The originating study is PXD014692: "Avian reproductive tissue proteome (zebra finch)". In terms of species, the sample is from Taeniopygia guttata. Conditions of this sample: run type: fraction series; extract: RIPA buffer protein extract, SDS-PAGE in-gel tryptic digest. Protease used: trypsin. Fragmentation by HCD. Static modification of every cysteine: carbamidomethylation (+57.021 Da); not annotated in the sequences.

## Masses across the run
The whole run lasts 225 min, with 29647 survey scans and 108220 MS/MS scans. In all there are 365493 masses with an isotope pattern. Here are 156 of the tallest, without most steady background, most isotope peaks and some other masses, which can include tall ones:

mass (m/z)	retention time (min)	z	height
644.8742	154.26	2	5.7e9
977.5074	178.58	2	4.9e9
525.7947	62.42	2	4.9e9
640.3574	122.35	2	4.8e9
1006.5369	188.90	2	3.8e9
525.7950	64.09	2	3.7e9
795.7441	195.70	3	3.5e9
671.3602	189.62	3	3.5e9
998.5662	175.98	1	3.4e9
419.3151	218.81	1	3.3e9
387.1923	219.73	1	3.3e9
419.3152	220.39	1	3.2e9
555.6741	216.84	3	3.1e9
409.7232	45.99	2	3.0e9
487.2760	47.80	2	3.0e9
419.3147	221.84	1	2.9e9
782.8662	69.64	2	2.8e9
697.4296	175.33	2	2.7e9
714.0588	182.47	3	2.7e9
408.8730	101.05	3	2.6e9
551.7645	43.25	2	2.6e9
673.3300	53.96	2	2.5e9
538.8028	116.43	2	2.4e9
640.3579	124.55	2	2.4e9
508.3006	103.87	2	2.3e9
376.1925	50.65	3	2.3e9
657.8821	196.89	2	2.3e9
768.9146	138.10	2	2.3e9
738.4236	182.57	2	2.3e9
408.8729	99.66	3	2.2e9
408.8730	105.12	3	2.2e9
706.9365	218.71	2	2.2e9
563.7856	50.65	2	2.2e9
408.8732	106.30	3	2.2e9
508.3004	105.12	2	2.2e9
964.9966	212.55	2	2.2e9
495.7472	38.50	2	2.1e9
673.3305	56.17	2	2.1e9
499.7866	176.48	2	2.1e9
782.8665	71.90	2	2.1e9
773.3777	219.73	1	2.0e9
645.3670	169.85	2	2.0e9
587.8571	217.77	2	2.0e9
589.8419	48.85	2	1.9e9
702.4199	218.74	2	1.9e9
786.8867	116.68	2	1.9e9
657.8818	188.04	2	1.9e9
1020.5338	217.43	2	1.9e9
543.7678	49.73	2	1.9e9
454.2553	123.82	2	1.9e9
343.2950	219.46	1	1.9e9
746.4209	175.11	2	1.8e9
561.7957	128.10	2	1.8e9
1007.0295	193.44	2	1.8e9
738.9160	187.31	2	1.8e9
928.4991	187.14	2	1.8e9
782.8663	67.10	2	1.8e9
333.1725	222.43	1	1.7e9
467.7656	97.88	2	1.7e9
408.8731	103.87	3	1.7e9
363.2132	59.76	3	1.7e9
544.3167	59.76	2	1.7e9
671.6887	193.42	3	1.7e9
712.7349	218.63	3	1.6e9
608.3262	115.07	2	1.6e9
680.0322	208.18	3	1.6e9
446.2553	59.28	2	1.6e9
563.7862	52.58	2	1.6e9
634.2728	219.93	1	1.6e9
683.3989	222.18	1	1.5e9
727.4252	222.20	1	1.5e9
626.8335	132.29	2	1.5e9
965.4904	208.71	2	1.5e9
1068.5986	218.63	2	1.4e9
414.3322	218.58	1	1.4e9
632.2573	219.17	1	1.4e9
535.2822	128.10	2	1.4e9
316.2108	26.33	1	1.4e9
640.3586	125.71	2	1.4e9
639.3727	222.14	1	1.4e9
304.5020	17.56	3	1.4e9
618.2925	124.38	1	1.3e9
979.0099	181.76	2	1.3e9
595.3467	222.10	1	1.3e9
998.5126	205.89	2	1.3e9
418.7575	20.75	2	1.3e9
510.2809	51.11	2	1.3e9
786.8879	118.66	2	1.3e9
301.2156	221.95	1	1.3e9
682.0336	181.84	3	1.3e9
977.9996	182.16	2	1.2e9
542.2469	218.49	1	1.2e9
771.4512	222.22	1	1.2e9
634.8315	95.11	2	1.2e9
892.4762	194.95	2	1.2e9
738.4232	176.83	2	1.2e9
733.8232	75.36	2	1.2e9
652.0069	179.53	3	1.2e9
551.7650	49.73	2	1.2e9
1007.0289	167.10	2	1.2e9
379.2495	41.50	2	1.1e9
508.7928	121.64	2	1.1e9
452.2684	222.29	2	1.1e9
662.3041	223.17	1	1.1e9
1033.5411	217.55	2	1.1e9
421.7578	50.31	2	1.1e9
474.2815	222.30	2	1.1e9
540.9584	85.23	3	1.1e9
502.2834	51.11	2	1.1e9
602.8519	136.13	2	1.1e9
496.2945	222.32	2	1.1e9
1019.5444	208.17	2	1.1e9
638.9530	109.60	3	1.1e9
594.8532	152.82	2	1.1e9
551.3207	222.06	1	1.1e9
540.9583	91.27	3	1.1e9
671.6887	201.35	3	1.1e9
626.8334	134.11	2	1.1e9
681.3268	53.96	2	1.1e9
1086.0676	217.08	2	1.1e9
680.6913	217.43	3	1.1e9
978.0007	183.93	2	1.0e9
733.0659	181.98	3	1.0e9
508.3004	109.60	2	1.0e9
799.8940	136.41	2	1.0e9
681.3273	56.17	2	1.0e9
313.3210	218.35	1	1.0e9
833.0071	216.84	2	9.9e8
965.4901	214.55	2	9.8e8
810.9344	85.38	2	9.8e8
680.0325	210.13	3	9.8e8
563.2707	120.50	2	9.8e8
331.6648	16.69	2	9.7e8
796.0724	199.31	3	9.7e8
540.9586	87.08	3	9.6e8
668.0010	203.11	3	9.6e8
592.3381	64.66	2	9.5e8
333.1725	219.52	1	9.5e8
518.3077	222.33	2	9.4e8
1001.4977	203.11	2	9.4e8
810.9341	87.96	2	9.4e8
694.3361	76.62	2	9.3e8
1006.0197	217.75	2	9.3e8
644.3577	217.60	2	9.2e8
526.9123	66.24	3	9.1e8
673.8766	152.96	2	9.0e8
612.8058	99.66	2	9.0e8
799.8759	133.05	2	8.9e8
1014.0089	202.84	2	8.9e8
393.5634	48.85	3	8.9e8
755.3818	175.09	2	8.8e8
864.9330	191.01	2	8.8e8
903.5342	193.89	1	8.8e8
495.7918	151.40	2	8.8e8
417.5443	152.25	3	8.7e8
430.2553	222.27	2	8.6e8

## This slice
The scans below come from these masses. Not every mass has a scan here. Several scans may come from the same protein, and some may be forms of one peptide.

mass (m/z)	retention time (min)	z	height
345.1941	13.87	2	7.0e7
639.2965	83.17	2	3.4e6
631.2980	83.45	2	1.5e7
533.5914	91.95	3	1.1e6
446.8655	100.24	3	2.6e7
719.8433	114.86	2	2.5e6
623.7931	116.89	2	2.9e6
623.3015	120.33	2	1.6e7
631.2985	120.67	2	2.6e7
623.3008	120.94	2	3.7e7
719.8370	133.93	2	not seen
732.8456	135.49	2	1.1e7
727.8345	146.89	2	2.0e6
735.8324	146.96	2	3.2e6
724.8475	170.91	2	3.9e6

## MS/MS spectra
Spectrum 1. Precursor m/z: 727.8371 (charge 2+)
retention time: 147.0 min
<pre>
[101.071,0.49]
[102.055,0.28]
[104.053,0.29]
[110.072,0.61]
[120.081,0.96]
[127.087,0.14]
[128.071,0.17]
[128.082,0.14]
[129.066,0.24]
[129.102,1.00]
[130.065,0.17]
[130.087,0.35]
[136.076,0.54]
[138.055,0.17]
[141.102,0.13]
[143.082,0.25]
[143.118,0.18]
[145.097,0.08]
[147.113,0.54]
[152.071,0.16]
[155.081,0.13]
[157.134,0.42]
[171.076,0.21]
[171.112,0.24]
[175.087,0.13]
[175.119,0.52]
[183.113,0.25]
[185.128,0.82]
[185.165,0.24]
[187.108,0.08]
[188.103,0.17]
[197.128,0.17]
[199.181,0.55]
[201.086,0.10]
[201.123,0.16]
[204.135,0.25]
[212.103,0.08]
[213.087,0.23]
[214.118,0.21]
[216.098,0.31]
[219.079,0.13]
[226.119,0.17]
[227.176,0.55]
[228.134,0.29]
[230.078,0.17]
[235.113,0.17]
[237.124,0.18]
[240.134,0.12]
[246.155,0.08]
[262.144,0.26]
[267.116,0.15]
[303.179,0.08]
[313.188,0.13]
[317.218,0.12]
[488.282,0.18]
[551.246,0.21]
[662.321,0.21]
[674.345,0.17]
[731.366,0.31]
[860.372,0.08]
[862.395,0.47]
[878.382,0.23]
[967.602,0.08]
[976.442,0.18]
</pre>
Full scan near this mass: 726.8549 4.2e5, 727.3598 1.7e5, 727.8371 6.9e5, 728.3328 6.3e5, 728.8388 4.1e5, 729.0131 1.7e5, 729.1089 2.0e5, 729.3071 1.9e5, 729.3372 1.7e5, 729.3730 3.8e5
Top candidate: LAM[+15.9949]FNPDVSW[+15.9949]DK
Reliability: medium, 70%
Protein: Cytochrome c oxidase subunit NDUFA4 (B5G3T0), if the peptide is right
Fragment matches: 104.053: imm M, 120.081: imm F, 129.102: y1-H2O, 130.087: y1-NH3, 147.113: y1, 157.134: a2, 185.128: b2, 551.246: y4, 862.395: y7, 976.442: y8

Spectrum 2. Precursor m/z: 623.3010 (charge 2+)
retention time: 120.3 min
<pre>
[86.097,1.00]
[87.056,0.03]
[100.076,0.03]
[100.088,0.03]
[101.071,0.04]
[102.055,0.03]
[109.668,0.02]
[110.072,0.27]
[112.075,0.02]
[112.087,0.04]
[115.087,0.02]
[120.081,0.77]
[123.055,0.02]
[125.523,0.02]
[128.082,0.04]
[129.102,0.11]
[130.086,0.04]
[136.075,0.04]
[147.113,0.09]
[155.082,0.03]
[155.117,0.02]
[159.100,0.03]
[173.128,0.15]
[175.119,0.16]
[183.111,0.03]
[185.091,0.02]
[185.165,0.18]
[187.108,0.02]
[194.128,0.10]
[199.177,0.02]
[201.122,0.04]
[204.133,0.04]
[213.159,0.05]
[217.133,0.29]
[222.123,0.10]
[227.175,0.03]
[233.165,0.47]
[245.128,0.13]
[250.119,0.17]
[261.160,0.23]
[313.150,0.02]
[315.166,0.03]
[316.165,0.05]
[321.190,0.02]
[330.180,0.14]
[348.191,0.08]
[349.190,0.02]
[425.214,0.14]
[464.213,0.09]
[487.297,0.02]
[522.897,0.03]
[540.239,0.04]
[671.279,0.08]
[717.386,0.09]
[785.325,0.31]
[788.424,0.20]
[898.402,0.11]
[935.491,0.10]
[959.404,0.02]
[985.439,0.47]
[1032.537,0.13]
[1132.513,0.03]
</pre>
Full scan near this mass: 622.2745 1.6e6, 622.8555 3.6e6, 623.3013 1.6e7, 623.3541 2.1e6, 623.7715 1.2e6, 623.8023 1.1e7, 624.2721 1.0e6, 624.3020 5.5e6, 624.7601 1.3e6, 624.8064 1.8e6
Top candidate: LFSINMDYSR
Reliability: high, 99%
Protein: Cytochrome c oxidase subunit NDUFA4 (B5G3T0)
Fragment matches: 86.097: imm L/I, 87.056: imm N, 112.087: imm R-NH3, 120.081: imm F, 136.075: imm Y, 173.128: int SI-CO, 175.119: y1, 183.111: int SI-H2O, 201.122: int SI, 233.165: a2, 245.128: y2-NH3, 261.160: b2, 315.166: int SIN, 330.180: b3-H2O, 348.191: b3, 425.214: y3, 540.239: y4, 671.279: y5, 785.325: y6, 898.402: y7, 985.439: y8, 1132.513: y9

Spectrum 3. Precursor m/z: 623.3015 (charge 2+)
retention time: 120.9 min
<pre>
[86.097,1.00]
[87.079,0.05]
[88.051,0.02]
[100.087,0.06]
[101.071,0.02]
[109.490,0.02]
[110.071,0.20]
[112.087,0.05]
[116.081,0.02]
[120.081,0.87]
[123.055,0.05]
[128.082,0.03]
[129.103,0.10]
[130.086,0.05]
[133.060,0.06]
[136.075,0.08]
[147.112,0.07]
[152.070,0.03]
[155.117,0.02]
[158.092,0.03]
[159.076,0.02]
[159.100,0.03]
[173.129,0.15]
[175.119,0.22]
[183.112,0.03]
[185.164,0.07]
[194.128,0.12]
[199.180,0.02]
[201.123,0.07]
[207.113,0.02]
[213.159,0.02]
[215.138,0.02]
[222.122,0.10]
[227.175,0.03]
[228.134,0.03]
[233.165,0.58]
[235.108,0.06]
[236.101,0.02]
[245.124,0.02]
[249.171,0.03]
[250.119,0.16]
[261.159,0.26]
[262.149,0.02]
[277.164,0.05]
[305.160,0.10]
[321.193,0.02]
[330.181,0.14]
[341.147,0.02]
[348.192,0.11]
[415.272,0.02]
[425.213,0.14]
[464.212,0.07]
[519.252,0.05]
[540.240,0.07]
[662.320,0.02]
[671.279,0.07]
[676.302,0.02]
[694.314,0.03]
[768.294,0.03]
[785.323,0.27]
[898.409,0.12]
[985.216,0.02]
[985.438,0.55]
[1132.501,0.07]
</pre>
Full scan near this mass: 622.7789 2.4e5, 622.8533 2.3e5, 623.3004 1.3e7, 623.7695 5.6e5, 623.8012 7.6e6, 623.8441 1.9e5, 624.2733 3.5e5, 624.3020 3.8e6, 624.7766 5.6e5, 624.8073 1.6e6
Same precursor as scan 2. Shared peaks include scan 2's y1, y3, y4, y5, y6, y7, y8 and y9.
Top candidate: LFSINMDYSR
Reliability: high, 99%
Protein: Cytochrome c oxidase subunit NDUFA4 (B5G3T0)
Fragment matches: 86.097: imm L/I, 112.087: imm R-NH3, 120.081: imm F, 136.075: imm Y, 158.092: y1-NH3, 173.129: int SI-CO, 175.119: y1, 183.112: int SI-H2O, 201.123: int SI, 207.113: int FS-CO, 228.134: int IN, 233.165: a2, 235.108: int FS, 245.124: y2-NH3, 261.159: b2, 262.149: y2, 330.181: b3-H2O, 348.192: b3, 425.213: y3, 540.240: y4, 671.279: y5, 768.294: y6-NH3, 785.323: y6, 898.409: y7, 985.438: y8, 1132.501: y9

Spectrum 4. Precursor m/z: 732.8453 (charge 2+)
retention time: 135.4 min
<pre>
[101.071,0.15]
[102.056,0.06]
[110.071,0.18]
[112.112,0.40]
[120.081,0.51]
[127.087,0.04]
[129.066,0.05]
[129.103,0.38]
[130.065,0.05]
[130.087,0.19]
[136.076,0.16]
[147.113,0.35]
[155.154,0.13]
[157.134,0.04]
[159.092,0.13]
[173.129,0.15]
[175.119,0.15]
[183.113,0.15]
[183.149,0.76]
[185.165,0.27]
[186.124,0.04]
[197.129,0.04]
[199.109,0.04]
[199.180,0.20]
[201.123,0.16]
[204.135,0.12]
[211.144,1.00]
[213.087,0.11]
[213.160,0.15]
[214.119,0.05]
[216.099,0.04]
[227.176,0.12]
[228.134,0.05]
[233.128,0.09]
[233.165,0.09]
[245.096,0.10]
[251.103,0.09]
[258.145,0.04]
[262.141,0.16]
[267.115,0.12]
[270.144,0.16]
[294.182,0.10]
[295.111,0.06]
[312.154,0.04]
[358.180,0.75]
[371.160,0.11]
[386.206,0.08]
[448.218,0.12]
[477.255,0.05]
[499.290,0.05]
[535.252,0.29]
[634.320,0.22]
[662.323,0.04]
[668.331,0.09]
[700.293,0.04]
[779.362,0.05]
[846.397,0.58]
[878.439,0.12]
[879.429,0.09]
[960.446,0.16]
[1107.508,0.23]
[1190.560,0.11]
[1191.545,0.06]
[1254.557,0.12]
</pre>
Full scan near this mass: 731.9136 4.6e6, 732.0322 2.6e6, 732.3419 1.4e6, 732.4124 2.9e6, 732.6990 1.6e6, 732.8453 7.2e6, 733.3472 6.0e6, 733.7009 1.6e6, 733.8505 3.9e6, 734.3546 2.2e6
Top candidate: [+26.0157]-LAM[+15.9949]FNPDVSWDK
Reliability: fairly high, 90%
Protein: Cytochrome c oxidase subunit NDUFA4 (B5G3T0)
Fragment matches: 112.112: a1, 120.081: imm F, 129.103: y1-H2O, 130.087: y1-NH3, 147.113: y1, 159.092: imm W, 183.149: a2, 211.144: b2, 213.087: int PD, 262.141: y2, 267.115: int M[+15.9949]F-CO, 294.182: b3-CH4SO, 295.111: int M[+15.9949]F, 312.154: int PDV, 358.180: b3, 448.218: y3, 535.252: y4, 634.320: y5, 700.293: int PDVSWD, 846.397: y7, 960.446: y8, 1107.508: y9, 1254.557: y10

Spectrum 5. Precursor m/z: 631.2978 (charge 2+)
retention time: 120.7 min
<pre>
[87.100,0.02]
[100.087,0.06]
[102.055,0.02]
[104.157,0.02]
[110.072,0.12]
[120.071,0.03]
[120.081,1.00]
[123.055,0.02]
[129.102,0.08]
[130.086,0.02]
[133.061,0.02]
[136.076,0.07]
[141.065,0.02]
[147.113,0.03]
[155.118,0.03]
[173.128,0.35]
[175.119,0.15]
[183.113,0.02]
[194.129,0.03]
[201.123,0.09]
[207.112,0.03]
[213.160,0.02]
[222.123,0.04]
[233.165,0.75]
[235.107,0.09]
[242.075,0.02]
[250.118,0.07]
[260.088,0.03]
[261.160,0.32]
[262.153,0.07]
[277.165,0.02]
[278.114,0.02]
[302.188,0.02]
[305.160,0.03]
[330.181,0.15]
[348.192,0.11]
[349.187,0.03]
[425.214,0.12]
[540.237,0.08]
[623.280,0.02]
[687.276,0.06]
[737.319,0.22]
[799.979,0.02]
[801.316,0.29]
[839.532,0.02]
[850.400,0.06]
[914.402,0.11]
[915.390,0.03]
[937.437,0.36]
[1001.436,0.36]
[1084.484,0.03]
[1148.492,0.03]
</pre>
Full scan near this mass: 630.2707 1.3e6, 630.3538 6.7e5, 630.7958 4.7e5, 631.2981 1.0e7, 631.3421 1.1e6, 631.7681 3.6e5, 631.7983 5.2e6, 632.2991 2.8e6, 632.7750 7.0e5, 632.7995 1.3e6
Relative to scan 3, the neutral mass is about 15.99 Da heavier. Recurring here: scan 3's b2, b3, y1, y2, y3 and y4. Shifted by that mass: that scan's y5 to 687.276, y6 to 801.316, y7 to 914.402, y8 to 1001.436, y9 to 1148.492.
Top candidate: LFSINM[+15.9949]DYSR
Reliability: high, 99%
Protein: Cytochrome c oxidase subunit NDUFA4 (B5G3T0)
Fragment matches: 120.081: imm F, 136.076: imm Y, 173.128: int SI-CO, 175.119: y1, 183.113: int SI-H2O, 201.123: int SI, 207.112: int FS-CO, 233.165: a2, 235.107: int FS, 261.160: b2, 262.153: y2, 330.181: b3-H2O, 348.192: b3, 425.214: y3, 540.237: y4, 623.280: y5-CH4SO, 687.276: y5, 737.319: y6-CH4SO, 801.316: y6, 850.400: y7-CH4SO, 914.402: y7, 937.437: y8-CH4SO, 1001.436: y8, 1148.492: y9

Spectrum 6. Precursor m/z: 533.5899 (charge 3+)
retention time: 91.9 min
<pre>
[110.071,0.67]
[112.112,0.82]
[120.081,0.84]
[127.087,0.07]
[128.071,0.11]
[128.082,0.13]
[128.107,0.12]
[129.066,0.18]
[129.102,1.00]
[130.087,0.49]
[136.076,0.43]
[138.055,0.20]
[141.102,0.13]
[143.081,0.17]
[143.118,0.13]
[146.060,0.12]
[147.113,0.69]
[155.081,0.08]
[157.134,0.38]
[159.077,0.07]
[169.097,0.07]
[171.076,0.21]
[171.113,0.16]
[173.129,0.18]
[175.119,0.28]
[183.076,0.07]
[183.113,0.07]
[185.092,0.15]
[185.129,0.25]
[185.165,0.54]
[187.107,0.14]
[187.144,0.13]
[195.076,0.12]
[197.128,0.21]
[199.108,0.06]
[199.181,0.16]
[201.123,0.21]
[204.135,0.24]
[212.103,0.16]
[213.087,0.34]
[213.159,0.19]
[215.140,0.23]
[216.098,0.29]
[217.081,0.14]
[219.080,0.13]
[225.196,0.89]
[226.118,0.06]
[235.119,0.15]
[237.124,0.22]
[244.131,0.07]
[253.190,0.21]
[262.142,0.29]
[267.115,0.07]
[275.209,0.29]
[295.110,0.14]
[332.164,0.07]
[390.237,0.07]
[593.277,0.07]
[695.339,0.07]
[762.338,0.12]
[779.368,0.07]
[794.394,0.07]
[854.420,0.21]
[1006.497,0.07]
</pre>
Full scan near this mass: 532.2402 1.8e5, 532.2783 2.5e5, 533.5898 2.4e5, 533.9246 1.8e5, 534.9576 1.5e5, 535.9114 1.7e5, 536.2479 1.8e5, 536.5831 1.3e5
Top candidate: LAM[+15.9949]FNPDVSW[+31.9898]DKK
Reliability: fairly high, 85%
Protein: Cytochrome c oxidase subunit NDUFA4 (B5G3T0)
Fragment matches: 120.081: imm F, 129.102: y1-H2O, 130.087: y1-NH3, 147.113: y1, 157.134: a2, 185.129: b2, 187.107: y3-NH3 2+, 275.209: y2, 332.164: b3, 390.237: y3, 593.277: b5, 695.339: y5, 1006.497: y8

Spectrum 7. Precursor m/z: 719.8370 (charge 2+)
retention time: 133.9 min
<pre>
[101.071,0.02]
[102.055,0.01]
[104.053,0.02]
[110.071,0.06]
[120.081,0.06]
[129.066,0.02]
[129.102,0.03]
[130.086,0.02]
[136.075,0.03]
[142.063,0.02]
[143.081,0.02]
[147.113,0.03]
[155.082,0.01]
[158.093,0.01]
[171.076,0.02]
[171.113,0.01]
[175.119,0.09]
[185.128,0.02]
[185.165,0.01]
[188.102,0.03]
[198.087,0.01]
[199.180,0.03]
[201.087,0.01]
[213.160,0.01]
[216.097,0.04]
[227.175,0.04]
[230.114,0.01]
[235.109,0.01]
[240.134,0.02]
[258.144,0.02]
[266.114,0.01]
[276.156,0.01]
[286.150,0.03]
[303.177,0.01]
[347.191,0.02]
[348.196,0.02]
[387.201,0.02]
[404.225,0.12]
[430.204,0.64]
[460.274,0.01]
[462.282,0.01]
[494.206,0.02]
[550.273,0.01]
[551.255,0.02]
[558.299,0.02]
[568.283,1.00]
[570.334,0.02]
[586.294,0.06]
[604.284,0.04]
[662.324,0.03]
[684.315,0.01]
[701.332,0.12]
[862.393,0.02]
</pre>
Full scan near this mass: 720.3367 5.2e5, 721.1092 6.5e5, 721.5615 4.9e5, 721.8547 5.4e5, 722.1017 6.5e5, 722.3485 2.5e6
Top candidate: no confident match

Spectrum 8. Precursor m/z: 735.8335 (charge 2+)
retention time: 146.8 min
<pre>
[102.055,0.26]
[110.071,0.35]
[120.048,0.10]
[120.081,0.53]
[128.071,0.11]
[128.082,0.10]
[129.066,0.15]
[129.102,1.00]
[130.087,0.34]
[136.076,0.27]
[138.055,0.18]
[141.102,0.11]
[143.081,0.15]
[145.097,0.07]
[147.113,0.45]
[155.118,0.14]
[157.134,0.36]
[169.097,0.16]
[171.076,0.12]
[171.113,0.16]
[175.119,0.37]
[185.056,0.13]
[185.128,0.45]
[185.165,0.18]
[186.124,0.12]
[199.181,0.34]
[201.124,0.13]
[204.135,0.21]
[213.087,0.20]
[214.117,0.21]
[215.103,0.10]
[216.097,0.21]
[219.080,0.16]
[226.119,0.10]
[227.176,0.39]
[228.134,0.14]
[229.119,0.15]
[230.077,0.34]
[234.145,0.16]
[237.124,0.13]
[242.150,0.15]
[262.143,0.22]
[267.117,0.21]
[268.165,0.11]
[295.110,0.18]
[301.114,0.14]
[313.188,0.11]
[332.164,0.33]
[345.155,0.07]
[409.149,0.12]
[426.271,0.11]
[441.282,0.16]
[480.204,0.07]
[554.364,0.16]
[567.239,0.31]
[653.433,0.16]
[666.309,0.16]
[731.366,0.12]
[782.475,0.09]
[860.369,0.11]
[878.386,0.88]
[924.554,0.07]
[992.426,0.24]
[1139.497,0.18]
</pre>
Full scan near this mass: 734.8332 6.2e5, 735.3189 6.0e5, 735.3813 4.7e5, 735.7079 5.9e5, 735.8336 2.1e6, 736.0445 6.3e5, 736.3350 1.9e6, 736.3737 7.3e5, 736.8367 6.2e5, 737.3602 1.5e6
Relative to scan 6, this peptide measures about 128.10 Da lighter. Shared peaks include that scan's b2, b3 and y1. Moved by the same mass: that scan's y3 to 262.143 (y2 here), y5 to 567.239 (y4 here), y8 to 878.386 (y7 here).
Top candidate: LAM[+15.9949]FNPDVSW[+31.9898]DK
Reliability: fairly high, 90%
Protein: Cytochrome c oxidase subunit NDUFA4 (B5G3T0)
Fragment matches: 120.081: imm F, 129.102: y1-H2O, 130.087: y1-NH3, 147.113: y1, 157.134: a2, 185.128: b2, 262.143: y2, 268.165: b3-CH4SO, 332.164: b3, 480.204: y3, 567.239: y4, 666.309: y5, 860.369: y7-H2O, 878.386: y7, 992.426: y8, 1139.497: y9

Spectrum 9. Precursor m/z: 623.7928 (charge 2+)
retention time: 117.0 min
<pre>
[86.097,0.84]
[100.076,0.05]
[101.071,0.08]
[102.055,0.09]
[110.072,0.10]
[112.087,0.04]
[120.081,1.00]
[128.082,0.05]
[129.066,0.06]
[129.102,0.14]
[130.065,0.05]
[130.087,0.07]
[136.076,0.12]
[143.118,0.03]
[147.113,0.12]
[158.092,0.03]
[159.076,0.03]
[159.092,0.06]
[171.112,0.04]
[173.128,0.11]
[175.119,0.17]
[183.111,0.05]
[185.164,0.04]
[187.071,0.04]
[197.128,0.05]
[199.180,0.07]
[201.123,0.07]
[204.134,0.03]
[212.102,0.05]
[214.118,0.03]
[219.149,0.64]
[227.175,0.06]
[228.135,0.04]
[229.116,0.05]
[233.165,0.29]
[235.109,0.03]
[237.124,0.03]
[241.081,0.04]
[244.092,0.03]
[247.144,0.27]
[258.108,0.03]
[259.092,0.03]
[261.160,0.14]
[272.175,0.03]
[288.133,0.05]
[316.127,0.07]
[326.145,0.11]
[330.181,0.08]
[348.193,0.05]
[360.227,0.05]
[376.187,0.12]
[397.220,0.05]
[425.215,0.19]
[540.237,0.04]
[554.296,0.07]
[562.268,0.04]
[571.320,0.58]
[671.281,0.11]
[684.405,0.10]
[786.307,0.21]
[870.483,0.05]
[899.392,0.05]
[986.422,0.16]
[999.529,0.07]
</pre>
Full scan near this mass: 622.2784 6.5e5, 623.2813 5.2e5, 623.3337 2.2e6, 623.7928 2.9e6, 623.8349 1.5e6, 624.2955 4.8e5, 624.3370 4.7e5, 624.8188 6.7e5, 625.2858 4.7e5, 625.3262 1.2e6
Relative to scan 3, the neutral mass is about 0.98 Da heavier. The peaks in common include that scan's b2, b3, y1, y3, y4 and y5. Shifted by that mass: scan 3's y6 to 786.307, y7 to 899.392, y8 to 986.422.
Top candidate: LFSIN[+0.9840]MDYSR
Reliability: high, 99%
Protein: Cytochrome c oxidase subunit NDUFA4 (B5G3T0)
Fragment matches: 86.097: imm L/I, 112.087: imm R-NH3, 120.081: imm F, 136.076: imm Y, 158.092: y1-NH3, 173.128: int SI-CO, 175.119: y1, 183.111: int SI-H2O, 201.123: int SI, 233.165: a2, 235.109: int FS, 261.160: b2, 330.181: b3-H2O, 348.193: b3, 425.215: y3, 540.237: y4, 671.281: y5, 786.307: y6, 899.392: y7, 986.422: y8

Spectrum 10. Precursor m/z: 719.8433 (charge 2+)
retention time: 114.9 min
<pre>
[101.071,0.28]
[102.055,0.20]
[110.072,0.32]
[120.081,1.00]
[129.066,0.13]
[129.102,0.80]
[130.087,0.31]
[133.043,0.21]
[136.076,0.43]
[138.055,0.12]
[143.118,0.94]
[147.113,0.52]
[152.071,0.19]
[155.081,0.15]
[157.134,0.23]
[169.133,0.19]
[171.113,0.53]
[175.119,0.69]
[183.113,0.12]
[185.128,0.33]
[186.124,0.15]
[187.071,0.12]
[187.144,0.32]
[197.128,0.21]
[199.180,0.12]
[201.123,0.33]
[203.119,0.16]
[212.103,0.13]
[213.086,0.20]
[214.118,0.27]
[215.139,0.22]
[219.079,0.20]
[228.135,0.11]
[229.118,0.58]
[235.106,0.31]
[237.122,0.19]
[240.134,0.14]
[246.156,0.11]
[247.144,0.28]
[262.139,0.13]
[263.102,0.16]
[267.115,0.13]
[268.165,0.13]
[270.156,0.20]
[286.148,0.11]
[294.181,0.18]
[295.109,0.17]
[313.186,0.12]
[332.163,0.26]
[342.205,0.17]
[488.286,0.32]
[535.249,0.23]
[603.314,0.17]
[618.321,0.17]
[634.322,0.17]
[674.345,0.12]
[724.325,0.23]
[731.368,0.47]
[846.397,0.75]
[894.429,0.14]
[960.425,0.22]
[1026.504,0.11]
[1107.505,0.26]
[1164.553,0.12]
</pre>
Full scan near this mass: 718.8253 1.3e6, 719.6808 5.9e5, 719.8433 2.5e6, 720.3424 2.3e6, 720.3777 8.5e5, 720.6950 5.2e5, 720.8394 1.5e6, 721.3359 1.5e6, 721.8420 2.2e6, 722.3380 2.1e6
Compared with scan 4, the neutral mass is about 26.00 Da lighter. The peaks in common include scan 4's y1, y2, y4, y5, y7 and y9.
Top candidate: LAM[+15.9949]FNPDVSWDK
Reliability: fairly high, 90%
Protein: Cytochrome c oxidase subunit NDUFA4 (B5G3T0)
Fragment matches: 120.081: imm F, 129.102: y1-H2O, 130.087: y1-NH3, 147.113: y1, 157.134: a2, 185.128: b2, 262.139: y2, 268.165: b3-CH4SO, 332.163: b3, 535.249: y4, 634.322: y5, 846.397: y7, 1107.505: y9

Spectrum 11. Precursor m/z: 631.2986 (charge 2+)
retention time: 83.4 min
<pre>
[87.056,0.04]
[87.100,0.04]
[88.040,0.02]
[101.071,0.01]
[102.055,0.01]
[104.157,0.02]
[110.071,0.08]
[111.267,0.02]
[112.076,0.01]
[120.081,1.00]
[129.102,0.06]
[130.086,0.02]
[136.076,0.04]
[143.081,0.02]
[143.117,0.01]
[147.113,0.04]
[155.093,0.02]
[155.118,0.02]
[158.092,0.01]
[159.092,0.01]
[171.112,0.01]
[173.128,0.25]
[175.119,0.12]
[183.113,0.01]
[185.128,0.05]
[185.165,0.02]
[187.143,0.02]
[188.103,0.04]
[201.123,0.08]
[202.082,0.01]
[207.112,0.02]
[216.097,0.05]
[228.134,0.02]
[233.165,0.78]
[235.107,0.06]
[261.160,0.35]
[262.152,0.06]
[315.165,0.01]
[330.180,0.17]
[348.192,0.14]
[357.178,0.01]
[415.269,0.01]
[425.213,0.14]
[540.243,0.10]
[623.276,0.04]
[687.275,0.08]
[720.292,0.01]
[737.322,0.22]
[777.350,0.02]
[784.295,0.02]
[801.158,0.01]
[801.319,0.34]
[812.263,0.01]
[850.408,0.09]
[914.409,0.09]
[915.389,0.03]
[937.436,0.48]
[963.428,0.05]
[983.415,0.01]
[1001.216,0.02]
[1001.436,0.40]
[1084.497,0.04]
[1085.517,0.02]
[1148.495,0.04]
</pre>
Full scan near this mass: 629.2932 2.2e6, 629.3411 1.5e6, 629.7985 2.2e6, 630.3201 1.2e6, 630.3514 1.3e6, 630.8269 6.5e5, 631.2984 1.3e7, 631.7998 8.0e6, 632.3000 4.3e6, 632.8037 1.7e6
Same precursor as scan 5, but 37 min earlier. The peaks in common include that scan's y2, y3, y4, y5, y6, y7, y8 and y9.
Top candidate: LFSINM[+15.9949]DYSR
Reliability: high, 99%
Protein: Cytochrome c oxidase subunit NDUFA4 (B5G3T0)
Fragment matches: 87.056: imm N, 88.040: imm D, 120.081: imm F, 136.076: imm Y, 158.092: y1-NH3, 173.128: int SI-CO, 175.119: y1, 183.113: int SI-H2O, 201.123: int SI, 207.112: int FS-CO, 228.134: int IN, 233.165: a2, 235.107: int FS, 261.160: b2, 262.152: y2, 315.165: int SIN, 330.180: b3-H2O, 348.192: b3, 425.213: y3, 540.243: y4, 623.276: y5-CH4SO, 687.275: y5, 737.322: y6-CH4SO, 784.295: y6-NH3, 801.319: y6, 850.408: y7-CH4SO, 914.409: y7, 937.436: y8-CH4SO, 983.415: b8-NH3, 1001.436: y8, 1148.495: y9

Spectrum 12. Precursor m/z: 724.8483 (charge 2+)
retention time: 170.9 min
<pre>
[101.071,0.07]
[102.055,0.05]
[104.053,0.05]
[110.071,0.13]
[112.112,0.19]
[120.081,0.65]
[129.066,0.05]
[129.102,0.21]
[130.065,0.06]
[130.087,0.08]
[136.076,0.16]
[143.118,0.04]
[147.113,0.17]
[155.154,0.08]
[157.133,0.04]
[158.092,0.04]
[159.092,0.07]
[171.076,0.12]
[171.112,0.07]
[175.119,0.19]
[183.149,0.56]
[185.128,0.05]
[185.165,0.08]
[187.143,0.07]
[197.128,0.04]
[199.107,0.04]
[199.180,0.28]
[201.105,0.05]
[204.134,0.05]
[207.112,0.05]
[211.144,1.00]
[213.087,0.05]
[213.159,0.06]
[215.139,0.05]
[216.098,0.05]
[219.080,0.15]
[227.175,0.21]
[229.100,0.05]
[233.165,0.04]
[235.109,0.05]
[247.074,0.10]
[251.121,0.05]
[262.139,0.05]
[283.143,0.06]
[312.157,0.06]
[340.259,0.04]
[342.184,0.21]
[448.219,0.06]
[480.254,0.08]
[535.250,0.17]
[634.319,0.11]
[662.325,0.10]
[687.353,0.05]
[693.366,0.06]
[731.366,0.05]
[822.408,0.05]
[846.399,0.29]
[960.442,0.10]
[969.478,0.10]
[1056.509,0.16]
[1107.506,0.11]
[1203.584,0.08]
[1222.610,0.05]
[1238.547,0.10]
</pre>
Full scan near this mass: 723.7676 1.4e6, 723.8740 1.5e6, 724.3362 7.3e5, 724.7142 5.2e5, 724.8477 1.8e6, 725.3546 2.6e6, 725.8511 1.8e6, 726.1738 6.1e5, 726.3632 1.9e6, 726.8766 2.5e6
Relative to scan 4, the neutral mass is about 15.99 Da lighter. Shared peaks include that scan's y1, y2, y3, y4, y5, y7, y8 and y9. Moved by the same mass: scan 4's b3 to 342.184, y10 to 1238.547.
Top candidate: [+26.0157]-LAMFNPDVSWDK
Reliability: fairly high, 85%
Protein: Cytochrome c oxidase subunit NDUFA4 (B5G3T0)
Fragment matches: 104.053: imm M, 112.112: a1, 120.081: imm F, 129.102: y1-H2O, 130.087: y1-NH3, 147.113: y1, 159.092: imm W, 183.149: a2, 211.144: b2, 213.087: int PD, 262.139: y2, 312.157: int PDV, 342.184: b3, 448.219: y3, 535.250: y4, 634.319: y5, 846.399: y7, 960.442: y8, 1107.506: y9, 1238.547: y10

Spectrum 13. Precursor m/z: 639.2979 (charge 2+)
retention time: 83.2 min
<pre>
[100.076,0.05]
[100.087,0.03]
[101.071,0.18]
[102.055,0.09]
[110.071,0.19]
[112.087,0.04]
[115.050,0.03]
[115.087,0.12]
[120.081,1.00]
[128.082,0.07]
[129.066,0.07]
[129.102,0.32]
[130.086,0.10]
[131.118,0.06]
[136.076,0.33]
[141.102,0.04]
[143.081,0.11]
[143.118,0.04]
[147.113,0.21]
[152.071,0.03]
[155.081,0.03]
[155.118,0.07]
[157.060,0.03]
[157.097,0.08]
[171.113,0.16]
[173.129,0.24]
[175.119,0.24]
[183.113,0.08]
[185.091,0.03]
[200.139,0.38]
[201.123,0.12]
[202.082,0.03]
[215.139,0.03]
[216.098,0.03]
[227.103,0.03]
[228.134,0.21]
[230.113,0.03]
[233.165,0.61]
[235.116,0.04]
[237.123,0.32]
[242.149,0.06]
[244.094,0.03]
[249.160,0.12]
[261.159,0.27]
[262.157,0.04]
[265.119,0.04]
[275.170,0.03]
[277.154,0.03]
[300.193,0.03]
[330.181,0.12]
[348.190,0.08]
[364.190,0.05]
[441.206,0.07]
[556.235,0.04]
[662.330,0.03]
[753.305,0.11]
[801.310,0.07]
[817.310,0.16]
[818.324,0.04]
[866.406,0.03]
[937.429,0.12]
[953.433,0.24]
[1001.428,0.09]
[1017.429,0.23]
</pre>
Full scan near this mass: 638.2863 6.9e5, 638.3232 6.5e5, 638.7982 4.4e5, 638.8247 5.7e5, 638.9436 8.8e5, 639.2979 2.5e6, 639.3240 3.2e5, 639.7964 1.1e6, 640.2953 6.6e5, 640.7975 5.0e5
Top candidate: LFSINM[+31.9898]DYSR
Reliability: very low, 30%
Protein: Cytochrome c oxidase subunit NDUFA4 (B5G3T0), if the peptide is right
Fragment matches: 112.087: imm R-NH3, 120.081: imm F, 136.076: imm Y, 175.119: y1, 233.165: a2, 261.159: b2, 330.181: b3-H2O, 348.190: b3, 817.310: y6, 1017.429: y8

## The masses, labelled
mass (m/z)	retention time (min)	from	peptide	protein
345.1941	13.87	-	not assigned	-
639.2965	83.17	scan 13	LFSINM[+31.9898]DYSR (only a guess)	Cytochrome c oxidase subunit NDUFA4 (B5G3T0), if the peptide is right
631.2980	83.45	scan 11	LFSINM[+15.9949]DYSR	Cytochrome c oxidase subunit NDUFA4 (B5G3T0)
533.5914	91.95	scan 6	LAM[+15.9949]FNPDVSW[+31.9898]DKK	Cytochrome c oxidase subunit NDUFA4 (B5G3T0)
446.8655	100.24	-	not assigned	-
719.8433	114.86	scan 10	LAM[+15.9949]FNPDVSWDK	Cytochrome c oxidase subunit NDUFA4 (B5G3T0)
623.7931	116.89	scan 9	LFSIN[+0.9840]MDYSR	Cytochrome c oxidase subunit NDUFA4 (B5G3T0)
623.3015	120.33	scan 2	LFSINMDYSR	Cytochrome c oxidase subunit NDUFA4 (B5G3T0)
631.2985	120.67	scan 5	LFSINM[+15.9949]DYSR	Cytochrome c oxidase subunit NDUFA4 (B5G3T0)
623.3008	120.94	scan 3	LFSINMDYSR	Cytochrome c oxidase subunit NDUFA4 (B5G3T0)
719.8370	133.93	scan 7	not assigned	-
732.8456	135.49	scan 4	[+26.0157]-LAM[+15.9949]FNPDVSWDK	Cytochrome c oxidase subunit NDUFA4 (B5G3T0)
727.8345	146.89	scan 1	LAM[+15.9949]FNPDVSW[+15.9949]DK (uncertain)	Cytochrome c oxidase subunit NDUFA4 (B5G3T0), if the peptide is right
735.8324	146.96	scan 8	LAM[+15.9949]FNPDVSW[+31.9898]DK	Cytochrome c oxidase subunit NDUFA4 (B5G3T0)
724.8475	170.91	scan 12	[+26.0157]-LAMFNPDVSWDK	Cytochrome c oxidase subunit NDUFA4 (B5G3T0)

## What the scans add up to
- Scans 2, 3, 4, 5, 6, 8, 9, 10, 11 and 12: 3 peptides of Cytochrome c oxidase subunit NDUFA4 (B5G3T0). These scans cover residues 37-49 and 66-75 of its 83 residues. Scans 1 and 13 may belong here too.